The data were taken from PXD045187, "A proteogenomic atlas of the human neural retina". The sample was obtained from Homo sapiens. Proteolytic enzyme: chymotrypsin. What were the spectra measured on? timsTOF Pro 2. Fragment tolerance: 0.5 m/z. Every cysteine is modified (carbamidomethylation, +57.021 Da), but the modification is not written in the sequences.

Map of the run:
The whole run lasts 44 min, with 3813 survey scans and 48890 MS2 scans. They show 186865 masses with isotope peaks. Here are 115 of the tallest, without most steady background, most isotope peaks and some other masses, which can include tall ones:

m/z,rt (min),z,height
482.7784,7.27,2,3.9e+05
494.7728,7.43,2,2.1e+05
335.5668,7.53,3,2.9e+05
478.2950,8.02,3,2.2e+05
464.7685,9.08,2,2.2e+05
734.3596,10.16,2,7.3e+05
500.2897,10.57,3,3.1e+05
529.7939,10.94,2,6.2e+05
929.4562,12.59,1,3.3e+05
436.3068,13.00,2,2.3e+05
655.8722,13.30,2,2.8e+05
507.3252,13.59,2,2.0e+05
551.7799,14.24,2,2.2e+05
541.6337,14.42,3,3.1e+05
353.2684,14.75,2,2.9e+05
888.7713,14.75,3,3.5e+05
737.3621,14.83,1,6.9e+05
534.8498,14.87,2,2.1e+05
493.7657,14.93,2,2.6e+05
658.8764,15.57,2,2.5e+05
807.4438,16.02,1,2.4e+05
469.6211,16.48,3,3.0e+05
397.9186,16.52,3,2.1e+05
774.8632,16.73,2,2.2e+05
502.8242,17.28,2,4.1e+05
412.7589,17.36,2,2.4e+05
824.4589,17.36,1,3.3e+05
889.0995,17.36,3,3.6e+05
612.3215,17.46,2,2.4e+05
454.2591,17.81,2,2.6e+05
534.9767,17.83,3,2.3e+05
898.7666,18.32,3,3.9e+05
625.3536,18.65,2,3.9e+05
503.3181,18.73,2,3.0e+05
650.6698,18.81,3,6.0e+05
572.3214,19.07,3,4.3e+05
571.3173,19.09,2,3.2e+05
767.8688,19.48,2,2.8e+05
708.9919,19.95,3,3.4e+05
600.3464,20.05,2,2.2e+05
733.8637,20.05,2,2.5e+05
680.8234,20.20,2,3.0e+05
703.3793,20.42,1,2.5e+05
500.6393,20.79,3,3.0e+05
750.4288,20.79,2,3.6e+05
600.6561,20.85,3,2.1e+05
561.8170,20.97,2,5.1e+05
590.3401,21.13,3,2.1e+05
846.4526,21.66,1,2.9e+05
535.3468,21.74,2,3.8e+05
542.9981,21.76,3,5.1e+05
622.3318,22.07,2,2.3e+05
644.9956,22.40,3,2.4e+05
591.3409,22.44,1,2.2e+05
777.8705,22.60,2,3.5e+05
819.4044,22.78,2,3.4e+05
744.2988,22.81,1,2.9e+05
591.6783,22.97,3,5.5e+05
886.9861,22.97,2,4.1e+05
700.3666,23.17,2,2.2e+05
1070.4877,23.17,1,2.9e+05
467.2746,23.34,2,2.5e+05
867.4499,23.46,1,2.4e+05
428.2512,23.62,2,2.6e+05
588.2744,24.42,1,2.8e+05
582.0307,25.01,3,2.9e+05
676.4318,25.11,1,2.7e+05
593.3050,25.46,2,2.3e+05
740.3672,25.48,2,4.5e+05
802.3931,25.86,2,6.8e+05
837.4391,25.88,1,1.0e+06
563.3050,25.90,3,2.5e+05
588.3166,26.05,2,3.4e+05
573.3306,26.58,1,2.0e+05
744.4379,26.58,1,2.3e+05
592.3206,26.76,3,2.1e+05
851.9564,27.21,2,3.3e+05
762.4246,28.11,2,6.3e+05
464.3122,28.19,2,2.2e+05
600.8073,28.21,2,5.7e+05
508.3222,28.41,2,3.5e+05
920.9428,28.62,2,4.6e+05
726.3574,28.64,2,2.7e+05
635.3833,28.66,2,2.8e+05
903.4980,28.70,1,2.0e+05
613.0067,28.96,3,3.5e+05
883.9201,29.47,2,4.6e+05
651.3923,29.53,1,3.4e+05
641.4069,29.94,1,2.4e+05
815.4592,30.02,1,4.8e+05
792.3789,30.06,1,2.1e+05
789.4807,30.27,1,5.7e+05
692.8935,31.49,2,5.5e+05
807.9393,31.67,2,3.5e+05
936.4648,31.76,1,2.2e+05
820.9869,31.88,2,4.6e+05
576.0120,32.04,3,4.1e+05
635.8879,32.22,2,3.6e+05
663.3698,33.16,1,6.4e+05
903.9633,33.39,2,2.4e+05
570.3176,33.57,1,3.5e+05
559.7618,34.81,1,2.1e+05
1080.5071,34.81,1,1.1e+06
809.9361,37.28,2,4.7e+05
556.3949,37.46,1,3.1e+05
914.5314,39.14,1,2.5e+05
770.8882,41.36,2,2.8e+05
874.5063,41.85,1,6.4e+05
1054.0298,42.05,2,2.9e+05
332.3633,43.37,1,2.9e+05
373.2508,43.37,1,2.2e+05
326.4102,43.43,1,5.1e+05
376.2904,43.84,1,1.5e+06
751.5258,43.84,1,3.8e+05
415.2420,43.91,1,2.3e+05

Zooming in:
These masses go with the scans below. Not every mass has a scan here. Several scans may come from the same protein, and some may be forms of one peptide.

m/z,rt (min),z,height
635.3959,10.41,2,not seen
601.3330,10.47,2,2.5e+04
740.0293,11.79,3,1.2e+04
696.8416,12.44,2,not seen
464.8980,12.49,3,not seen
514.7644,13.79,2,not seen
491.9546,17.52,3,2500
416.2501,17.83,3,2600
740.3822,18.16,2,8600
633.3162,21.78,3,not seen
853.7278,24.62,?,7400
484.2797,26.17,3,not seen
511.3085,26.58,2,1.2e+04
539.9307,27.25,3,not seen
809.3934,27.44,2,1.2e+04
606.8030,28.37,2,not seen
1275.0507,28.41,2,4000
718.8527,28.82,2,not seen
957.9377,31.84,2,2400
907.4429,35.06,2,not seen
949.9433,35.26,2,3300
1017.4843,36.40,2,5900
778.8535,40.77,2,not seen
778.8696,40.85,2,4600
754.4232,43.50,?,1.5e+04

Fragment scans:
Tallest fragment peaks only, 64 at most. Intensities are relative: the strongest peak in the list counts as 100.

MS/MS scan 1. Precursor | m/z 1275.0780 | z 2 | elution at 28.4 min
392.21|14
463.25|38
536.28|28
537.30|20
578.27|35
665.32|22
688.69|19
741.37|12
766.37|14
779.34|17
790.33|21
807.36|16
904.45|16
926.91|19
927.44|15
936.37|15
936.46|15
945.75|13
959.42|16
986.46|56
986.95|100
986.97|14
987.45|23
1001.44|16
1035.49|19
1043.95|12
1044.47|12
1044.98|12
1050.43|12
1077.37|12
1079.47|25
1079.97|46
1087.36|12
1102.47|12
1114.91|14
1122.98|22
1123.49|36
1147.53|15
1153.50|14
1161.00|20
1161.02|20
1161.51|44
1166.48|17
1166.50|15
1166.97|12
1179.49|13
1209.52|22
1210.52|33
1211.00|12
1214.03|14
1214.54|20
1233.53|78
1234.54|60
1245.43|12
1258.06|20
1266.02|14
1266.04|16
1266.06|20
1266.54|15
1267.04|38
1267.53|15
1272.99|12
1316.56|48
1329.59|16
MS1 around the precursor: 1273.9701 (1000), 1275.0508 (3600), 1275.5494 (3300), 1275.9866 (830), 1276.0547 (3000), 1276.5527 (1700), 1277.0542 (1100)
Top hit: DLYADPDGSPATLPGGKDNEETSSL [high, 99%]
From: APC membrane recruitment protein 2 (AMER2, Q8N7J2)
Annotation: y5 (536.28), y6 (665.32), y7 (779.34), y10 (1079.47), y12 (1233.53), y20++ (986.95), y21++ (1043.95), y22++ (1079.97), y23++ (1161.51), b3 (392.21), b4 (463.25), b5 (578.27), b7 (790.33), b11 (1102.47), b13 (1316.56), y13-NH3 (1329.59), parent-H2O++ (1266.06), parent-NH3++ (1267.04), y12 M+1 (1234.54)

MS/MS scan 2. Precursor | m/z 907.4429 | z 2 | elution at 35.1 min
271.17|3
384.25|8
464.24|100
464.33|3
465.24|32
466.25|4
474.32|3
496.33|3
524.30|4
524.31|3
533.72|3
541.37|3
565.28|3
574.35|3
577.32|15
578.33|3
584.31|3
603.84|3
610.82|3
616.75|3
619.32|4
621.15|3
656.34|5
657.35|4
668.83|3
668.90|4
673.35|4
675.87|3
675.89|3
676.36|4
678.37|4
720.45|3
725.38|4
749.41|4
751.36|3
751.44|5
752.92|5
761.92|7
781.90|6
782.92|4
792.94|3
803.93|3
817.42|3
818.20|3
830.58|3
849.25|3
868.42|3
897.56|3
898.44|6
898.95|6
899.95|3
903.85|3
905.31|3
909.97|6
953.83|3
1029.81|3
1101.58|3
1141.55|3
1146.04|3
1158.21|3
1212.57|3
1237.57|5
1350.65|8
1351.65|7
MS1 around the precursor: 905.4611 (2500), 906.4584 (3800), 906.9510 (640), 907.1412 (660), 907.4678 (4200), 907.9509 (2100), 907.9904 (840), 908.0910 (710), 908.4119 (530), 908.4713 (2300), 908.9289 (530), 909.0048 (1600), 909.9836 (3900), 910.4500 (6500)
Top hit: AGLAASMAGEHIQLPGGSF [fairly high, 90%]
From: 4-trimethylaminobutyraldehyde dehydrogenase (ALDH9A1, P49189)
Annotation: y5 (464.24), y6 (577.32), y11 (1141.55), y12 (1212.57), y15++ (751.36), b5 (384.25), b8 (673.35), b13 (1237.57), b14 (1350.65), b7-H2O (584.31), a7 (574.35), y6 M+1 (578.33), b14 M+1 (1351.65)

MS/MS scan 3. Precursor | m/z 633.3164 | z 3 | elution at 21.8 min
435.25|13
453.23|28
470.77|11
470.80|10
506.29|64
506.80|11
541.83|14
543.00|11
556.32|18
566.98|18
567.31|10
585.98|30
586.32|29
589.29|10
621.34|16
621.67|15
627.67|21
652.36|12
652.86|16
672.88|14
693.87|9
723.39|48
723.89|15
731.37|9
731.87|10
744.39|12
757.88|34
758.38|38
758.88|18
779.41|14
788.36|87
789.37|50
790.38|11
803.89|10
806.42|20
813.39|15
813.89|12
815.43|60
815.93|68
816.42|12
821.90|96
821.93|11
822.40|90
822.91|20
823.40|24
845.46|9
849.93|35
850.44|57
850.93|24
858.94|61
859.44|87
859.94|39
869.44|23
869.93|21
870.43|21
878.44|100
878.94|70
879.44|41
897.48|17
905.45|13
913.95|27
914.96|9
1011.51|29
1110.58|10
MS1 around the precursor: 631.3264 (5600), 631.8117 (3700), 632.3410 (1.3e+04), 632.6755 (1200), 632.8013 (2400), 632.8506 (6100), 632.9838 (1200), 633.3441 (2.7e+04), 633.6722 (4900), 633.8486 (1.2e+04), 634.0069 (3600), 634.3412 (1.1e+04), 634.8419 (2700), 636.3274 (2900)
Top hit: AALQERLDNVPHTPSSY [high, 99%]
From: Nucleosome assembly protein 1-like 4 (NAP1L4, Q99733)
Annotation: y4 (453.23), y7 (788.36), y13++ (757.88), y14++ (821.90), y15++ (878.44), y15+++ (585.98), y16++ (913.95), b8 (897.48), b9 (1011.51), b9++ (506.29), b10 (1110.58), b12++ (672.88), b13++ (723.39), b15++ (815.43), b16++ (858.94), b6-NH3 (652.36), y4-H2O or y8-H2O++ (435.25), parent-H2O+++ (627.67), y7 M+1 (789.37)

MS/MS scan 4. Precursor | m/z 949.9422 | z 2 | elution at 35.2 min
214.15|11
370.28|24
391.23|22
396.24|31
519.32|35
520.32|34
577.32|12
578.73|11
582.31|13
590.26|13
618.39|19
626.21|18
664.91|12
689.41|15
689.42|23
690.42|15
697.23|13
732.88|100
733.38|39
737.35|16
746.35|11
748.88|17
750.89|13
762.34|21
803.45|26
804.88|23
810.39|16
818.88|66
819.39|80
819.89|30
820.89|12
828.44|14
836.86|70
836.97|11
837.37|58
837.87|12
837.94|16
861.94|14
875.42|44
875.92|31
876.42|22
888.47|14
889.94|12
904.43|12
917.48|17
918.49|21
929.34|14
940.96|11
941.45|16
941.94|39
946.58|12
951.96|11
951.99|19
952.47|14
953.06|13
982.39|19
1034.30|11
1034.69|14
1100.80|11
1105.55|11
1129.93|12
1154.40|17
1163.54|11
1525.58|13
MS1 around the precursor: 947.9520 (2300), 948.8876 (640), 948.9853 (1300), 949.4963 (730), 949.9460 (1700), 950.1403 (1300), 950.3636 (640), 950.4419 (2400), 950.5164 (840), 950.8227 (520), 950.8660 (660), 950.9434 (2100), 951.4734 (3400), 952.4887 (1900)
Top hit: IIFSDCDMNNAVKGALM [high, 99%]
From: 4-trimethylaminobutyraldehyde dehydrogenase (ALDH9A1, P49189)
Annotation: y4 (391.23), y5 (519.32), y6 (618.39), y7 (689.42), y8 (803.45), y9 (917.48), y11 (1163.54), y11++ (582.31), y14 (1525.58), y15++ (836.86), b8 (982.39), b15++ (818.88), b16++ (875.42), parent-H2O++ (940.96)

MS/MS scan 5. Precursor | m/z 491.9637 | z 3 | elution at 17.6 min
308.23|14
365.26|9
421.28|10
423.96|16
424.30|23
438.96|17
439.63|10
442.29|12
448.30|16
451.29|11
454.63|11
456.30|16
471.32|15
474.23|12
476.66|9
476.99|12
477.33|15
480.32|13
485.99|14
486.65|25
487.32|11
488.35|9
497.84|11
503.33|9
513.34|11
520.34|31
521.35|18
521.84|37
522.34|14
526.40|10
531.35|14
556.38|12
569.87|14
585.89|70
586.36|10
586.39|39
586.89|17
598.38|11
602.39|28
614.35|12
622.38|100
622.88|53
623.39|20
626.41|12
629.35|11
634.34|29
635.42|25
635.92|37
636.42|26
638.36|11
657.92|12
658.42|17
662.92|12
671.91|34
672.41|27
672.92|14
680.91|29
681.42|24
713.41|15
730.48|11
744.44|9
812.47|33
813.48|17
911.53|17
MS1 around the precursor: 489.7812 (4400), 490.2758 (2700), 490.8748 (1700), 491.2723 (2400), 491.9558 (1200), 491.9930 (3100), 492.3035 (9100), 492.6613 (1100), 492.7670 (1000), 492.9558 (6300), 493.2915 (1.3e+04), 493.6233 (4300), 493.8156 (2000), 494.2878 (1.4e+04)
Top hit: GFVKVAKEQGAKVL [high, 99%]
From: 4-trimethylaminobutyraldehyde dehydrogenase (ALDH9A1, P49189)
Annotation: y5 (487.32), y7 (744.44), y10++ (521.84), y11++ (585.89), b5 (531.35), b6 (602.39), b7 (730.48), b12++ (622.38), b13++ (671.91)

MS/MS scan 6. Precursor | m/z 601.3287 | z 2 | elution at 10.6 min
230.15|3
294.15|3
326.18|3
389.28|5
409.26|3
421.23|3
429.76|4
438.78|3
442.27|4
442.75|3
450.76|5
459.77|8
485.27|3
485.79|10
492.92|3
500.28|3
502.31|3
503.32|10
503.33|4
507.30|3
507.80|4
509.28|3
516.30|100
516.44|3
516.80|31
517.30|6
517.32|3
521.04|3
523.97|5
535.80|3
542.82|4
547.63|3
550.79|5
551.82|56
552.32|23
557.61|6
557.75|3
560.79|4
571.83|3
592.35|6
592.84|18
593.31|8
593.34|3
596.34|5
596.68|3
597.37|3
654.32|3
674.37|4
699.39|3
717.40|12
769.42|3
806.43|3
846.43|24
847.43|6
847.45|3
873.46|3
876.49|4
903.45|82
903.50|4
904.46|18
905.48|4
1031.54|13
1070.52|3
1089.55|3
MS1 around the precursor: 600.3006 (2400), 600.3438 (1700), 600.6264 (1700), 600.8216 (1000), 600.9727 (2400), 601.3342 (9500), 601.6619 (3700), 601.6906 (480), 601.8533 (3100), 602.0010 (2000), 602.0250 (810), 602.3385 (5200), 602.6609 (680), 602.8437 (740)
Top hit: VAKGEDVNRTL [high, 99%]
From: Myotrophin (MTPN, P58546)
Annotation: y3 (389.28), y4 (503.32), y6 (717.40), y7 (846.43), y8 (903.45), y9 (1031.54), y9++ (516.30), y10++ (551.82), b10 (1070.52), y7 M+1 (847.43)

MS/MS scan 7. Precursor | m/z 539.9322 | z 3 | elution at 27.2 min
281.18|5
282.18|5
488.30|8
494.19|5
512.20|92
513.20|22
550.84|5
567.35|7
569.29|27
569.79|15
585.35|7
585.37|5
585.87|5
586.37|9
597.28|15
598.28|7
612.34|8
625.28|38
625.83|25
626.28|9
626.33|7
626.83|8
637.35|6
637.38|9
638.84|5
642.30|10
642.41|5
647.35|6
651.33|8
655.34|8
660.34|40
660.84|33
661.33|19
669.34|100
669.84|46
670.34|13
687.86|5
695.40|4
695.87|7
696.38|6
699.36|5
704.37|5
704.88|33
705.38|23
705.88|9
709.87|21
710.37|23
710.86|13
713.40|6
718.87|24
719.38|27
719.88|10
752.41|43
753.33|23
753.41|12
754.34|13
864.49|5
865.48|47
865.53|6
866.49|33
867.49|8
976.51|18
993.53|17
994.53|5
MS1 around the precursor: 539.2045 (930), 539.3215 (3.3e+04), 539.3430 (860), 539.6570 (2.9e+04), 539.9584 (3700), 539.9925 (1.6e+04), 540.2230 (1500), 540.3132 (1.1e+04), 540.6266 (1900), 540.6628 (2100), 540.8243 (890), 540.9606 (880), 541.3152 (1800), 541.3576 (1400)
Top hit: HGDSDLQLDRISVY [high, 99%]
From: Tubulin beta chain (TUBB, P07437)
Annotation: y2 (281.18), y5 (637.38), y6 (752.41), y7 (865.48), y8 (993.53), y11++ (655.34), b5 (512.20), b6 (625.28), b10++ (569.29), b11++ (625.83), b12++ (669.34), b13++ (718.87), y8-NH3 (976.51), y8-H2O++ (488.30), b5-H2O (494.19), b12-H2O++ (660.34), b13-H2O++ (709.87), a6 (597.28), b5 M+1 (513.20), y8 M+1 (994.53)

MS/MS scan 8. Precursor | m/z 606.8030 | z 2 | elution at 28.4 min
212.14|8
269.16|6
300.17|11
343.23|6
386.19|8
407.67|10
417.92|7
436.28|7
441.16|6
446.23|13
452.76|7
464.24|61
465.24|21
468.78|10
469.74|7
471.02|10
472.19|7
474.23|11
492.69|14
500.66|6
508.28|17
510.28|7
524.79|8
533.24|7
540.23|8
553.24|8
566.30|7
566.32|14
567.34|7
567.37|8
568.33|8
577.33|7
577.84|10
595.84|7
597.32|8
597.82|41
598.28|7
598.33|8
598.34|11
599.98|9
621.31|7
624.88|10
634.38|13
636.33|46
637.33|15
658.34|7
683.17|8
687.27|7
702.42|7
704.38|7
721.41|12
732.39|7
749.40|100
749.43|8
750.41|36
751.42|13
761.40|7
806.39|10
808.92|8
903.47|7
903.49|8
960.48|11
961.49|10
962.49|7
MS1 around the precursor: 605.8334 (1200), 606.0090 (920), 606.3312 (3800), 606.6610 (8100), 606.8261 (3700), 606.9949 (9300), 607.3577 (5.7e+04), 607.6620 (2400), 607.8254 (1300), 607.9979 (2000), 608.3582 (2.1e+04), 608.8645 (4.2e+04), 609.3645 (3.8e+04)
Compared with scan 2, the neutral mass is about 601.28 Da lighter. Recurring here: that scan's y5 and y6. Shifted by that mass: that scan's b13 to 636.33 (b6 here), b14 to 749.40 (b7 here).
Top hit: AGEHIQLPGGSF [fairly high, 90%]
From: 4-trimethylaminobutyraldehyde dehydrogenase (ALDH9A1, P49189)
Annotation: y5 (464.24), y6 (577.33), b5 (508.28), b6 (636.33), b7 (749.40), b9 (903.49), b10 (960.48), y5-H2O (446.23), y7-H2O (687.27), b7-NH3 (732.39), a7 (721.41), parent-H2O++ (597.82), y5 M+1 (465.24), b6 M+1 (637.33)

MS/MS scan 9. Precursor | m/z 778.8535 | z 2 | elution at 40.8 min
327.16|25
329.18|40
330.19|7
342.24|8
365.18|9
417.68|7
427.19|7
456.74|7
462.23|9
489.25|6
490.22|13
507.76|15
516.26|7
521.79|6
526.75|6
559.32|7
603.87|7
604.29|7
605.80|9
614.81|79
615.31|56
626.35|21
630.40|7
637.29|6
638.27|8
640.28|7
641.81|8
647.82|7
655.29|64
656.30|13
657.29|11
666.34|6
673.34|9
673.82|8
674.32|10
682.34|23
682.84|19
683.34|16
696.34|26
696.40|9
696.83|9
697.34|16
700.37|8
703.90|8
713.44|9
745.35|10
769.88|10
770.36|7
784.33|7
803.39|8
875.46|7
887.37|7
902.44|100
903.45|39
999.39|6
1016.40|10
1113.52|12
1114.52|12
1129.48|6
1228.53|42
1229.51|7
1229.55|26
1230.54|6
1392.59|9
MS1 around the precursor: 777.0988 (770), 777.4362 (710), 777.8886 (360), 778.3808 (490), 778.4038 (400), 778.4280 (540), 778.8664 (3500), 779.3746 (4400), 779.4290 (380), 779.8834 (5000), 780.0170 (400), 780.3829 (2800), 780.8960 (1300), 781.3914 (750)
Top hit: VLEFHFEPNDYF [high, 99%]
From: Nucleosome assembly protein 1-like 4 (NAP1L4, Q99733)
Annotation: y2 (329.18), y5 (655.29), y6 (784.33), b3 (342.24), b4 (489.25), b5 (626.35), b7 (902.44), b8 (999.39), b9 (1113.52), b10 (1228.53), b10++ (614.81), b11++ (696.34), y3-NH3 (427.19), y5-H2O (637.29), y5-NH3 (638.27), parent-H2O++ (769.88), y5 M+1 (656.30), b7 M+1 (903.45), b10 M+1 (1229.51)

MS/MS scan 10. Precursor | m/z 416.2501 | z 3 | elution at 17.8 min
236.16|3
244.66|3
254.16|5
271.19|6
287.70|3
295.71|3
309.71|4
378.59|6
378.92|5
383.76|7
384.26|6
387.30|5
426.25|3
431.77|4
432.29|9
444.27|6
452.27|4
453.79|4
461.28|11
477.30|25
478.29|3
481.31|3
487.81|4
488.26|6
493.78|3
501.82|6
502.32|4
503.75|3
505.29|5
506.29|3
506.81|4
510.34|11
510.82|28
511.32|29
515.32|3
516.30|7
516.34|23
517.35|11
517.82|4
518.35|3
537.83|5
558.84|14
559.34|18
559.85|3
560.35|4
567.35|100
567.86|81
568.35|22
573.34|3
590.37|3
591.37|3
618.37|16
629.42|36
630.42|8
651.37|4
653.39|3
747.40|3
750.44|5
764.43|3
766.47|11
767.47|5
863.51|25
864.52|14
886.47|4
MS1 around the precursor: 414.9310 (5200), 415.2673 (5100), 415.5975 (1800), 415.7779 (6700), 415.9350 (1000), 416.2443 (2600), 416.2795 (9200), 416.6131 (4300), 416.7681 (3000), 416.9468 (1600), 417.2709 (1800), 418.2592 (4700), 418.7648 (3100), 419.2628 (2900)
Top hit: INRPHLERVL [high, 99%]
From: 4-trimethylaminobutyraldehyde dehydrogenase (ALDH9A1, P49189)
Annotation: y3 (387.30), y4 (516.34), y5 (629.42), y6 (766.47), y6++ (383.76), y7 (863.51), y7++ (432.29), y8++ (510.34), y9++ (567.35), b3 (384.26), b4 (481.31), b5 (618.37), b5++ (309.71), y4 M+1 (517.35), y5 M+1 (630.42), y6 M+1 (767.47), y7 M+1 (864.52)

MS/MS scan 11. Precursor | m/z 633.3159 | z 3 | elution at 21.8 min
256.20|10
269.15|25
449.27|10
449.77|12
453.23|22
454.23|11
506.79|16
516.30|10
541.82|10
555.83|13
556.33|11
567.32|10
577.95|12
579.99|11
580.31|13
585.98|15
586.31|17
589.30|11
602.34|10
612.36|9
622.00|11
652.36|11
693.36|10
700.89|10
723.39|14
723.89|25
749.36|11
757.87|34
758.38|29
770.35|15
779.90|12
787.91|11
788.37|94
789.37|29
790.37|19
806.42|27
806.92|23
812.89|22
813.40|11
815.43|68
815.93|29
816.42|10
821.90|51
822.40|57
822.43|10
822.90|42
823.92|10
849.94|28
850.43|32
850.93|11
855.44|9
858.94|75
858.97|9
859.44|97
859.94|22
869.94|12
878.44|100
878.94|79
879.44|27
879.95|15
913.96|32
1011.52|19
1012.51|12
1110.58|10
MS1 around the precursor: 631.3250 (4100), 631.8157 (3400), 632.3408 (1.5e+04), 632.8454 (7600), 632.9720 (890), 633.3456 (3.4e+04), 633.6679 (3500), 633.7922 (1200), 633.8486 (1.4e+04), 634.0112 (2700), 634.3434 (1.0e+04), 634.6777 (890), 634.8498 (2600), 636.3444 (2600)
Same precursor as scan 3 and at about the same time. Recurring here: scan 3's b15++, b16++, y4, y7, y13++, y14++, y15++ and y16++.
Top hit: AALQERLDNVPHTPSSY [high, 99%]
From: Nucleosome assembly protein 1-like 4 (NAP1L4, Q99733)
Annotation: y2 (269.15), y4 (453.23), y7 (788.37), y12++ (693.36), y13++ (757.87), y14++ (821.90), y15++ (878.44), y16++ (913.96), b3 (256.20), b9 (1011.52), b10 (1110.58), b10++ (555.83), b13++ (723.39), b15++ (815.43), b16++ (858.94), y7-H2O (770.35), b6-NH3 (652.36), b8++ or b12+++ (449.27), y7 M+1 (789.37), b9 M+1 (1012.51)

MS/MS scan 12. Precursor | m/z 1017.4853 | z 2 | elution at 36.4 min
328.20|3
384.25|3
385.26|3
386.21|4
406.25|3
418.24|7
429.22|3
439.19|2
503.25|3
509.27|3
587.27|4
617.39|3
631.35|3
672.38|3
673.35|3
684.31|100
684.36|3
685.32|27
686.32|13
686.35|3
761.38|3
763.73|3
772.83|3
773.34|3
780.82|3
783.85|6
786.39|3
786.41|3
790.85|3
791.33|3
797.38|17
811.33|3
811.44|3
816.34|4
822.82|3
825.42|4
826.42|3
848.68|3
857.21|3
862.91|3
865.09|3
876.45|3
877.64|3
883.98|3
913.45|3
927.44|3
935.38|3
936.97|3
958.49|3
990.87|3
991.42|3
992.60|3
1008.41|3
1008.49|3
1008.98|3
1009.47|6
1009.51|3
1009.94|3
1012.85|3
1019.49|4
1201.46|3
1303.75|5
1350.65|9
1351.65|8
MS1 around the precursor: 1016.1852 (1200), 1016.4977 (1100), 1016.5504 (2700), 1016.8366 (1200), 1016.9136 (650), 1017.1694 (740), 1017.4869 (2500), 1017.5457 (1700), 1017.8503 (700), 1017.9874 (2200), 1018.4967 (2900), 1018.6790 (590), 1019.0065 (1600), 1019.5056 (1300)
Compared with scan 2, the neutral mass is about 220.08 Da heavier. The peaks in common include that scan's b5, b8 and b14. Moved by the same mass: that scan's y5 to 684.31 (y7 here), y6 to 797.38 (y8 here).
Top hit: AGLAASMAGEHIQLPGGSFGY [fairly high, 90%]
From: 4-trimethylaminobutyraldehyde dehydrogenase (ALDH9A1, P49189)
Annotation: y3 (386.21), y6 (587.27), y7 (684.31), y8 (797.38), b5 (384.25), b8 (673.35), b14 (1350.65), b14 M+1 (1351.65)

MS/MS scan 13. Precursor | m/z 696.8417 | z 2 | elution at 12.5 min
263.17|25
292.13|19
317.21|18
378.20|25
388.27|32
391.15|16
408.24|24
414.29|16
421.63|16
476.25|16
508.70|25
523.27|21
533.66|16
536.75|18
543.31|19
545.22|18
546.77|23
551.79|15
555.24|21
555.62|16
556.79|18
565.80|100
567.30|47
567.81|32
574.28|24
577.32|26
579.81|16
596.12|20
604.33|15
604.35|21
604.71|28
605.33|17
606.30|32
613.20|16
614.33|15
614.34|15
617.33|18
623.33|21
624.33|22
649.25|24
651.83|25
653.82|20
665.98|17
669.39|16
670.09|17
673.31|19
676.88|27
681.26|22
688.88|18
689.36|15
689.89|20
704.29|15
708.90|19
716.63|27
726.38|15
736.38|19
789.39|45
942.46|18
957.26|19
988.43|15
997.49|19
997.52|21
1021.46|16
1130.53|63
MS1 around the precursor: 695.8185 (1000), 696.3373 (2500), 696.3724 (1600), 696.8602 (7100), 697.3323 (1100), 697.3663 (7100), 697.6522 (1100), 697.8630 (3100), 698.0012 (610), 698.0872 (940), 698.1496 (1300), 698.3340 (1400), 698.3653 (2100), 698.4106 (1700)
Top hit: KMKSEPDKADPF [high, 99%]
From: Nucleosome assembly protein 1-like 4 (NAP1L4, Q99733)
Annotation: y2 (263.17), y3 (378.20), y5 (577.32), y7 (789.39), y10++ (567.30), b3 (388.27), b5 (604.35), b10 (1130.53), b10++ (565.80), y9-NH3 (988.43), b9-H2O (997.52)

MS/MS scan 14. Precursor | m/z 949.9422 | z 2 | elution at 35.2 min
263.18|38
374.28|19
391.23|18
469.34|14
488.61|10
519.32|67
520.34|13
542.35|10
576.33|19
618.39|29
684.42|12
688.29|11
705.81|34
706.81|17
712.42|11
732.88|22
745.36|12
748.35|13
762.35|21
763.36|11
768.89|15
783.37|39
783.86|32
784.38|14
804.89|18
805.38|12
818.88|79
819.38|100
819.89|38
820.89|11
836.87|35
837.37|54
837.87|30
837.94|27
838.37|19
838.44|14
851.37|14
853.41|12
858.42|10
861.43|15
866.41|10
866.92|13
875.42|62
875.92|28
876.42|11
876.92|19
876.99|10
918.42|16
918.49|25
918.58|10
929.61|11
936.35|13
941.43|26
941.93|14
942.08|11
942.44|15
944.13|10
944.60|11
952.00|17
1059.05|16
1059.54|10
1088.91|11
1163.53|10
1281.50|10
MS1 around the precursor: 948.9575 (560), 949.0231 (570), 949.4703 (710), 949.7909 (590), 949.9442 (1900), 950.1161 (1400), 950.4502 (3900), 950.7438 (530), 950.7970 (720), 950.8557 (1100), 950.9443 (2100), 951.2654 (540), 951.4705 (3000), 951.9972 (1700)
The same precursor as scan 4 and at about the same time. Shared peaks include scan 4's b15++, b16++, y4, y5, y6, y11 and y15++.
Top hit: IIFSDCDMNNAVKGALM [high, 99%]
From: 4-trimethylaminobutyraldehyde dehydrogenase (ALDH9A1, P49189)
Annotation: y2 (263.18), y4 (391.23), y5 (519.32), y6 (618.39), y11 (1163.53), y15++ (836.87), b3 (374.28), b5 (576.33), b7 (851.37), b11 (1281.50), b14++ (783.37), b15++ (818.88), b16++ (875.42), y5 M+1 (520.34)

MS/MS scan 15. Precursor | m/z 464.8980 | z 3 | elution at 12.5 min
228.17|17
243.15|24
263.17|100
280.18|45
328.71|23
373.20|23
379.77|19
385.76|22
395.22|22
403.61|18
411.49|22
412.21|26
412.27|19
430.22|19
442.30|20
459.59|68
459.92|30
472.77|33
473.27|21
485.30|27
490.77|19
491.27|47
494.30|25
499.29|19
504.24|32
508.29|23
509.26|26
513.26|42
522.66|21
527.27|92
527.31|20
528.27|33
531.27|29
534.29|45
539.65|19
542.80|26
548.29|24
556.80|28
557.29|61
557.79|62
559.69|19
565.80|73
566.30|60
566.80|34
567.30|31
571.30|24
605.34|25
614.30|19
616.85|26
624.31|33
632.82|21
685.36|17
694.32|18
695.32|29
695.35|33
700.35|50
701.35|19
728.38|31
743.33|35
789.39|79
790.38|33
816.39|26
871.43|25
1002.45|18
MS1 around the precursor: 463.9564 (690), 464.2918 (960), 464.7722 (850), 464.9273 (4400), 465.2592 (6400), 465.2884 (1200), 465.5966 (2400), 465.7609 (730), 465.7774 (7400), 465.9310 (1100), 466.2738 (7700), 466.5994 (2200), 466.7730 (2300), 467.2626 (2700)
The same neutral mass as scan 13, in a different charge state and at about the same time. Shared peaks include scan 13's b10++, y2 and y7.
Top hit: KMKSEPDKADPF [high, 99%]
From: Nucleosome assembly protein 1-like 4 (NAP1L4, Q99733)
Annotation: y2 (263.17), y7 (789.39), y7++ (395.22), y8++ (459.92), y11++ (632.82), b7 (816.39), b8++ (472.77), b9++ (508.29), b10++ (565.80), b11++ (614.30), b2-NH3 (243.15), b9-H2O++ (499.29), b10-H2O++ (556.80), b11-H2O++ (605.34), y7 M+1 (790.38)

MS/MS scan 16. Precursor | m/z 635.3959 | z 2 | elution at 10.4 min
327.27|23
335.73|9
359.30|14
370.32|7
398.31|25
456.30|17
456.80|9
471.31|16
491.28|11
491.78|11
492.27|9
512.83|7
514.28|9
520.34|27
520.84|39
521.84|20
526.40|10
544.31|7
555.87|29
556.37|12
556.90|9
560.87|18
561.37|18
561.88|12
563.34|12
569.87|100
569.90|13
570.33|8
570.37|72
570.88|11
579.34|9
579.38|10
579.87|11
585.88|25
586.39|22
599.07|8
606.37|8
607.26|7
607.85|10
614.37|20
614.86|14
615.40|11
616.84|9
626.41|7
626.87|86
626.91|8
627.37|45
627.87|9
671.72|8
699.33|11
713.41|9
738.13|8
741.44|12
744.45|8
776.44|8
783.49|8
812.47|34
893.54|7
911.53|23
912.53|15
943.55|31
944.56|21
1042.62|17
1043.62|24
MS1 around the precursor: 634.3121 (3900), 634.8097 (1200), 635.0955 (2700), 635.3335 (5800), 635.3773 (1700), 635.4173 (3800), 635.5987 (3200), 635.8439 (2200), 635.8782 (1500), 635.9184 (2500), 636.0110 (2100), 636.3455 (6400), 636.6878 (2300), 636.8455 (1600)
Relative to scan 5, the neutral mass is about 204.09 Da lighter. The peaks in common include that scan's y7 and y11++. Moved by the same mass, divided by the ion's charge: scan 5's b5 to 327.27 (b3 here), b6 to 398.31 (b4 here), b7 to 526.40 (b5 here), b13++ to 569.87 (b11++ here).
Top hit: VKVAKEQGAKVL [high, 99%]
From: 4-trimethylaminobutyraldehyde dehydrogenase (ALDH9A1, P49189)
Annotation: y3 (359.30), y6 (615.40), y7 (744.45), y9 (943.55), y10 (1042.62), y11++ (585.88), b3 (327.27), b4 (398.31), b5 (526.40), b7 (783.49), b9 (911.53), b11++ (569.87), y10-H2O++ (512.83), b9-H2O (893.54), a4 (370.32), parent-H2O++ (626.87), parent-NH3++ (627.37), b9 M+1 (912.53), y9 M+1 (944.56)

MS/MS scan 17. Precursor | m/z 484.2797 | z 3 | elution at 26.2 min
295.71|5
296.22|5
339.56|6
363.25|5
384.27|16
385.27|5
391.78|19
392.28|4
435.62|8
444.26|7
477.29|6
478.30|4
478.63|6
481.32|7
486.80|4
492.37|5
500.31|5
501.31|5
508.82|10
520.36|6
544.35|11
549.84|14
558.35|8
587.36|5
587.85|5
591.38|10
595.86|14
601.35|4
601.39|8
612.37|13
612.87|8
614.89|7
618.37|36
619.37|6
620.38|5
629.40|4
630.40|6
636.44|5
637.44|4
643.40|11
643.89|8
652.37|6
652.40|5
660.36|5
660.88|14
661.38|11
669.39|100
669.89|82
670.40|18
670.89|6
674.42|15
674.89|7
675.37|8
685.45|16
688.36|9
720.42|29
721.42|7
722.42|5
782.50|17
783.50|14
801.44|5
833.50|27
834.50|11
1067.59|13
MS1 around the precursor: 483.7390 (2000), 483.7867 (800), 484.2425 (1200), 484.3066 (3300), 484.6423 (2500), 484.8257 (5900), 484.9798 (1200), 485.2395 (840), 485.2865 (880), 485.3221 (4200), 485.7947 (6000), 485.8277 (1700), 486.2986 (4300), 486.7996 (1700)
Compared with scan 10, the neutral mass is about 204.09 Da heavier. Recurring here: scan 10's b3, b4 and b5. Shifted by that mass, divided by the ion's charge: that scan's y3 to 591.38 (y5 here), y4 to 720.42 (y6 here), y5 to 833.50 (y7 here), y7 to 1067.59 (y9 here), y8++ to 612.37 (y10++ here).
Top hit: INRPHLERVLGF [high, 99%]
From: 4-trimethylaminobutyraldehyde dehydrogenase (ALDH9A1, P49189)
Annotation: y5 (591.38), y5++ (296.22), y6 (720.42), y7 (833.50), y9 (1067.59), y10++ (612.37), y11++ (669.39), b3 (384.27), b4 (481.32), b5 (618.37), b8++ (508.82), b9++ (558.35), b10++ (614.89), b11++ (643.40), b5-NH3 (601.39), b3 M+1 (385.27), b5 M+1 (619.37), y6 M+1 (721.42), y7 M+1 (834.50)

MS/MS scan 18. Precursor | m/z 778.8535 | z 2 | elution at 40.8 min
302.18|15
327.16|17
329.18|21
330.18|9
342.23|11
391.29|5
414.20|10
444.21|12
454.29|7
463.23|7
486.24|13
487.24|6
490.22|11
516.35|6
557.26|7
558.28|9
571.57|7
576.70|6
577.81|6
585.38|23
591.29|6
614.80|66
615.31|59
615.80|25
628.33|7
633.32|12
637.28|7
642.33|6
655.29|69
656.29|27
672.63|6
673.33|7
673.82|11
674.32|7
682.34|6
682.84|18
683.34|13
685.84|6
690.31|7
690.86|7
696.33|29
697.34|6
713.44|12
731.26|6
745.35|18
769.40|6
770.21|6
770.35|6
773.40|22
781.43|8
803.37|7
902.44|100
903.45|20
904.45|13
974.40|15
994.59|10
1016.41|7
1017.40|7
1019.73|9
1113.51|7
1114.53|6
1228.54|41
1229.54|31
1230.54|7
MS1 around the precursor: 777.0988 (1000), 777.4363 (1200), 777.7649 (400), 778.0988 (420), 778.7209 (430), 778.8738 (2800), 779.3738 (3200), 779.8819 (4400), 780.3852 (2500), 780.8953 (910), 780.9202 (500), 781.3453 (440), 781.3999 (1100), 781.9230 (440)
Same precursor as scan 9 and at about the same time. Recurring here: scan 9's b3, b7, b9, b10, b10++, b11++, y2 and y5.
Top hit: VLEFHFEPNDYF [high, 99%]
From: Nucleosome assembly protein 1-like 4 (NAP1L4, Q99733)
Annotation: y2 (329.18), y3 (444.21), y4 (558.28), y5 (655.29), b3 (342.23), b6 (773.40), b7 (902.44), b9 (1113.51), b10 (1228.54), b10++ (614.80), b11++ (696.33), y5-H2O (637.28), y5 M+1 (656.29), b7 M+1 (903.45), b9 M+1 (1114.53), b10 M+1 (1229.54)

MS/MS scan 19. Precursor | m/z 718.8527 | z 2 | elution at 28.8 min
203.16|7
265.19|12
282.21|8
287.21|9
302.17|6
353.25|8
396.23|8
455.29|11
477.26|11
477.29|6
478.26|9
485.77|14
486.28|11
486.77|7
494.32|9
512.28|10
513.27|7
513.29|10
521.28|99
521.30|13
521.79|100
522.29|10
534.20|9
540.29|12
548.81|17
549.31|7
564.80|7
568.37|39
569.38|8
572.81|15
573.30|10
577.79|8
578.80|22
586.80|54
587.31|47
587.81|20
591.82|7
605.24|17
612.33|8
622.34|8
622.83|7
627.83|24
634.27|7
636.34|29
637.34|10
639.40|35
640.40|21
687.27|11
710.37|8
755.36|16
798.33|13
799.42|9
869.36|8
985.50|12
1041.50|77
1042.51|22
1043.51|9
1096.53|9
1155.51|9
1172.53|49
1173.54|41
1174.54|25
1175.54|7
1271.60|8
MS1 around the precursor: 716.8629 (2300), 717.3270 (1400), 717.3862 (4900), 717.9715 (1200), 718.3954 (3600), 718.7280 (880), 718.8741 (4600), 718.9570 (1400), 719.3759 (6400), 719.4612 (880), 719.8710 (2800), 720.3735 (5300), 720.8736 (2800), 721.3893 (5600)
Top hit: KSAPALACGNAMVF [high, 99%]
From: 4-trimethylaminobutyraldehyde dehydrogenase (ALDH9A1, P49189)
Annotation: y2 (265.19), y3 (396.23), y7 (798.33), y8 (869.36), b3 (287.21), b5 (455.29), b6 (568.37), b7 (639.40), b10++ (485.77), b11 (1041.50), b11++ (521.28), b12 (1172.53), b12++ (586.80), b13 (1271.60), b13++ (636.34), b7-NH3 (622.34), b12-NH3 (1155.51), a6 (540.29), b6 M+1 (569.38), b11 M+1 (1042.51), b12 M+1 (1173.54)

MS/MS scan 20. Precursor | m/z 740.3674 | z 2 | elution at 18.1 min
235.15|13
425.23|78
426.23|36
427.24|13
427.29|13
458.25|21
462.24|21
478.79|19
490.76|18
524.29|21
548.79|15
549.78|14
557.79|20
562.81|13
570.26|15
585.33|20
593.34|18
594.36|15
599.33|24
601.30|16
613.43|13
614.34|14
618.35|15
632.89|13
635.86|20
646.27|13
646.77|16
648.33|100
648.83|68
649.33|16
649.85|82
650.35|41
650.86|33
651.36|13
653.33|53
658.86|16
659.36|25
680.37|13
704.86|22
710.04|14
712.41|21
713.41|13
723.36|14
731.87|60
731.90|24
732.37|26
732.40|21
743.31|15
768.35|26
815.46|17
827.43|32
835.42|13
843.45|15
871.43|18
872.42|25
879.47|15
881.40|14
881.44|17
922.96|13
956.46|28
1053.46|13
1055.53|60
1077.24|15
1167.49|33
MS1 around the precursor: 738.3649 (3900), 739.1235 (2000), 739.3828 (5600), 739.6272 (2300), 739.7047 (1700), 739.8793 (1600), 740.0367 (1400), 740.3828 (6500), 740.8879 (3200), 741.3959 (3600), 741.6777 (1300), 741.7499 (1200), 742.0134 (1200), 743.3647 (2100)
Top hit: ALKNGDLDEVKDY [high, 99%]
From: Myotrophin (MTPN, P58546)
Annotation: y3 (425.23), y4 (524.29), y5 (653.33), y6 (768.35), y7 (881.44), y9 (1053.46), y10 (1167.49), y11++ (648.33), y12++ (704.86), b4 (427.24), b6 (599.33), b7 (712.41), b8 (827.43), b9 (956.46), b10 (1055.53), b12++ (649.85)

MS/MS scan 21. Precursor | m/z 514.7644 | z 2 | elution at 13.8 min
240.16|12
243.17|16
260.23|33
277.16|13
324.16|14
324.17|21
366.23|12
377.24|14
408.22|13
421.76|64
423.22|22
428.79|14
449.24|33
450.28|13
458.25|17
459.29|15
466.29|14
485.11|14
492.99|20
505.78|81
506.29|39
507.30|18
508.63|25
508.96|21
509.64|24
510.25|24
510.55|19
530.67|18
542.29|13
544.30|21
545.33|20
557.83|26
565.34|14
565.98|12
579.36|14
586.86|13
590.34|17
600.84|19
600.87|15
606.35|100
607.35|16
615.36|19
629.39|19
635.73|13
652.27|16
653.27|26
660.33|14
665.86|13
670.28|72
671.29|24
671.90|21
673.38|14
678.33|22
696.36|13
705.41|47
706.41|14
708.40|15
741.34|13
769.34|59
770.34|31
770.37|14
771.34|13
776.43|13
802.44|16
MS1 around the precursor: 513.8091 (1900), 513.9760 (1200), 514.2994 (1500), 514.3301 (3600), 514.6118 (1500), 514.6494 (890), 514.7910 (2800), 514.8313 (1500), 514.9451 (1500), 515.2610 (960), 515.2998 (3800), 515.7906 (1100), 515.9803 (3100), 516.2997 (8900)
Top hit: EGHVSCVKL [high, 99%]
From: Myotrophin (MTPN, P58546)
Annotation: y2 (260.23), y5 (606.35), y6 (705.41), y7++ (421.76), b3 (324.17), b4 (423.22), b5 (510.25), b6 (670.28), b7 (769.34), b8++ (449.24), y2-NH3 (243.17), b6-H2O (652.27), parent-H2O++ (505.78), y5 M+1 (607.35), b6 M+1 (671.29), y6 M+1 (706.41), b7 M+1 (770.34)

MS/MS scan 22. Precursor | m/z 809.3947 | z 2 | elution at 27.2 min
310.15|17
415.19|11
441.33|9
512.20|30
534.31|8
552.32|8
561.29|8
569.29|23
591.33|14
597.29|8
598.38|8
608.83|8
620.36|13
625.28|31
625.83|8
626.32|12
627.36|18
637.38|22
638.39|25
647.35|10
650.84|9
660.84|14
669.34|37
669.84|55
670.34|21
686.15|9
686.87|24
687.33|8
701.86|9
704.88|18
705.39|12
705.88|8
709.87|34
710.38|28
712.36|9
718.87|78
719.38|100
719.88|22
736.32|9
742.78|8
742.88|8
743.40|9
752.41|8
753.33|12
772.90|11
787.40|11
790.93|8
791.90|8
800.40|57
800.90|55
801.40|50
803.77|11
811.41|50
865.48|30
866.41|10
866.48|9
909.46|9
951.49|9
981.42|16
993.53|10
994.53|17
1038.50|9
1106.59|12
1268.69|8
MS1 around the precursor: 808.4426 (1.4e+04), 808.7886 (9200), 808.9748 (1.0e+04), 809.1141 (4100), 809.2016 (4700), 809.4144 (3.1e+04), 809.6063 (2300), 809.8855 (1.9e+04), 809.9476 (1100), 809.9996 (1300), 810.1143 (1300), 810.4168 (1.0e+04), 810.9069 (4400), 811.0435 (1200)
The same neutral mass as scan 7, at another charge and at about the same time. The peaks in common include scan 7's b5, b6, b12++, b13++, y5, y6, y7 and y8.
Top hit: HGDSDLQLDRISVY [high, 99%]
From: Tubulin beta chain (TUBB, P07437)
Annotation: y5 (637.38), y6 (752.41), y7 (865.48), y8 (993.53), y9 (1106.59), y12++ (712.36), b3 (310.15), b5 (512.20), b6 (625.28), b7 (753.33), b9 (981.42), b12++ (669.34), b13++ (718.87), y5-NH3 (620.36), b7-NH3 (736.32), a6 (597.29), parent-H2O++ (800.40)

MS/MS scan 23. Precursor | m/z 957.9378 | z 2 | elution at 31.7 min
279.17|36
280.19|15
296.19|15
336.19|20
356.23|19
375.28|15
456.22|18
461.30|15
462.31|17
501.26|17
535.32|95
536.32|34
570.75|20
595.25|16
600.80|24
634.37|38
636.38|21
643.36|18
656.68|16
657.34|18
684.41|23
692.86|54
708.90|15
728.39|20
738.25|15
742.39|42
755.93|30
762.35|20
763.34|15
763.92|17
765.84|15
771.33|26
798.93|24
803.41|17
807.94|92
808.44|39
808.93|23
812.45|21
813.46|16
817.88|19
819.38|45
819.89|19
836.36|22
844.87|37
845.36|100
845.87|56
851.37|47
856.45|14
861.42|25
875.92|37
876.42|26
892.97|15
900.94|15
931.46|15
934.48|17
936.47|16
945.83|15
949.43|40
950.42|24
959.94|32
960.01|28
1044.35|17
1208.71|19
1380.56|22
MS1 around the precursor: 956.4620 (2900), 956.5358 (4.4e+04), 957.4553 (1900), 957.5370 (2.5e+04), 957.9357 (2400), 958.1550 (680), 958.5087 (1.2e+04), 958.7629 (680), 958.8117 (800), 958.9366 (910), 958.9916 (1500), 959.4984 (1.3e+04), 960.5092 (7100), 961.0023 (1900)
Against scan 4, the neutral mass is about 15.99 Da heavier. Shifted by that mass, divided by the ion's charge: scan 4's y5 to 535.32, y6 to 634.37, y8 to 819.38, y15++ to 844.87.
Top hit: IIFSDCDMNNAVKGALM[Oxidation] [high, 98%]
From: 4-trimethylaminobutyraldehyde dehydrogenase (ALDH9A1, P49189)
Annotation: y2 (279.17), y5 (535.32), y6 (634.37), y8 (819.38), y14++ (771.33), y15++ (844.87), b4 (461.30), b7 (851.37), b12 (1380.56), b3-H2O (356.23), parent-H2O++ (949.43), y5 M+1 (536.32)

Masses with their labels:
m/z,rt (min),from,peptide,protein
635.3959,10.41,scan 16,VKVAKEQGAKVL,ALDH9A1
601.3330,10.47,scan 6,VAKGEDVNRTL,MTPN
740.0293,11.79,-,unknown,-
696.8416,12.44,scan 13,KMKSEPDKADPF,NAP1L4
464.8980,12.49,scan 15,KMKSEPDKADPF,NAP1L4
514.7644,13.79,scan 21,EGHVSCVKL,MTPN
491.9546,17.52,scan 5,GFVKVAKEQGAKVL,ALDH9A1
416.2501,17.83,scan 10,INRPHLERVL,ALDH9A1
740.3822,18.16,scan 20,ALKNGDLDEVKDY,MTPN
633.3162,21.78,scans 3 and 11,AALQERLDNVPHTPSSY,NAP1L4
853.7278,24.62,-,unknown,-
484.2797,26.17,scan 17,INRPHLERVLGF,ALDH9A1
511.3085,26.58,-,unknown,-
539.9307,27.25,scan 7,HGDSDLQLDRISVY,TUBB
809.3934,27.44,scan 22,HGDSDLQLDRISVY,TUBB
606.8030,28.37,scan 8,AGEHIQLPGGSF,ALDH9A1
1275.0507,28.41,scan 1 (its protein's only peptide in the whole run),DLYADPDGSPATLPGGKDNEETSSL,AMER2 (rests on one peptide)
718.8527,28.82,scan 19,KSAPALACGNAMVF,ALDH9A1
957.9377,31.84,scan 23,IIFSDCDMNNAVKGALM[Oxidation],ALDH9A1
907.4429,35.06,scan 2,AGLAASMAGEHIQLPGGSF,ALDH9A1
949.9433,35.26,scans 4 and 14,IIFSDCDMNNAVKGALM,ALDH9A1
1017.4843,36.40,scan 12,AGLAASMAGEHIQLPGGSFGY,ALDH9A1
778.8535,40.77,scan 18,VLEFHFEPNDYF,NAP1L4
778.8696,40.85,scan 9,VLEFHFEPNDYF,NAP1L4
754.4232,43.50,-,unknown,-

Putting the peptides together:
- Scans 2, 4, 5, 8, 10, 12, 14, 16, 17, 19 and 23: 9 peptides of 4-trimethylaminobutyraldehyde dehydrogenase (ALDH9A1, P49189). These scans cover residues 121-141, 166-179, 262-278 and 331-354 of its 494 residues.
- Scans 3, 9, 11, 13, 15 and 18: 3 peptides of Nucleosome assembly protein 1-like 4 (NAP1L4, Q99733). These scans cover residues 39-55, 205-216 and 226-237 of its 375 residues.
- Scans 6, 20 and 21: 3 peptides of Myotrophin (MTPN, P58546). These scans cover residues 9-32 and 78-86 of its 118 residues.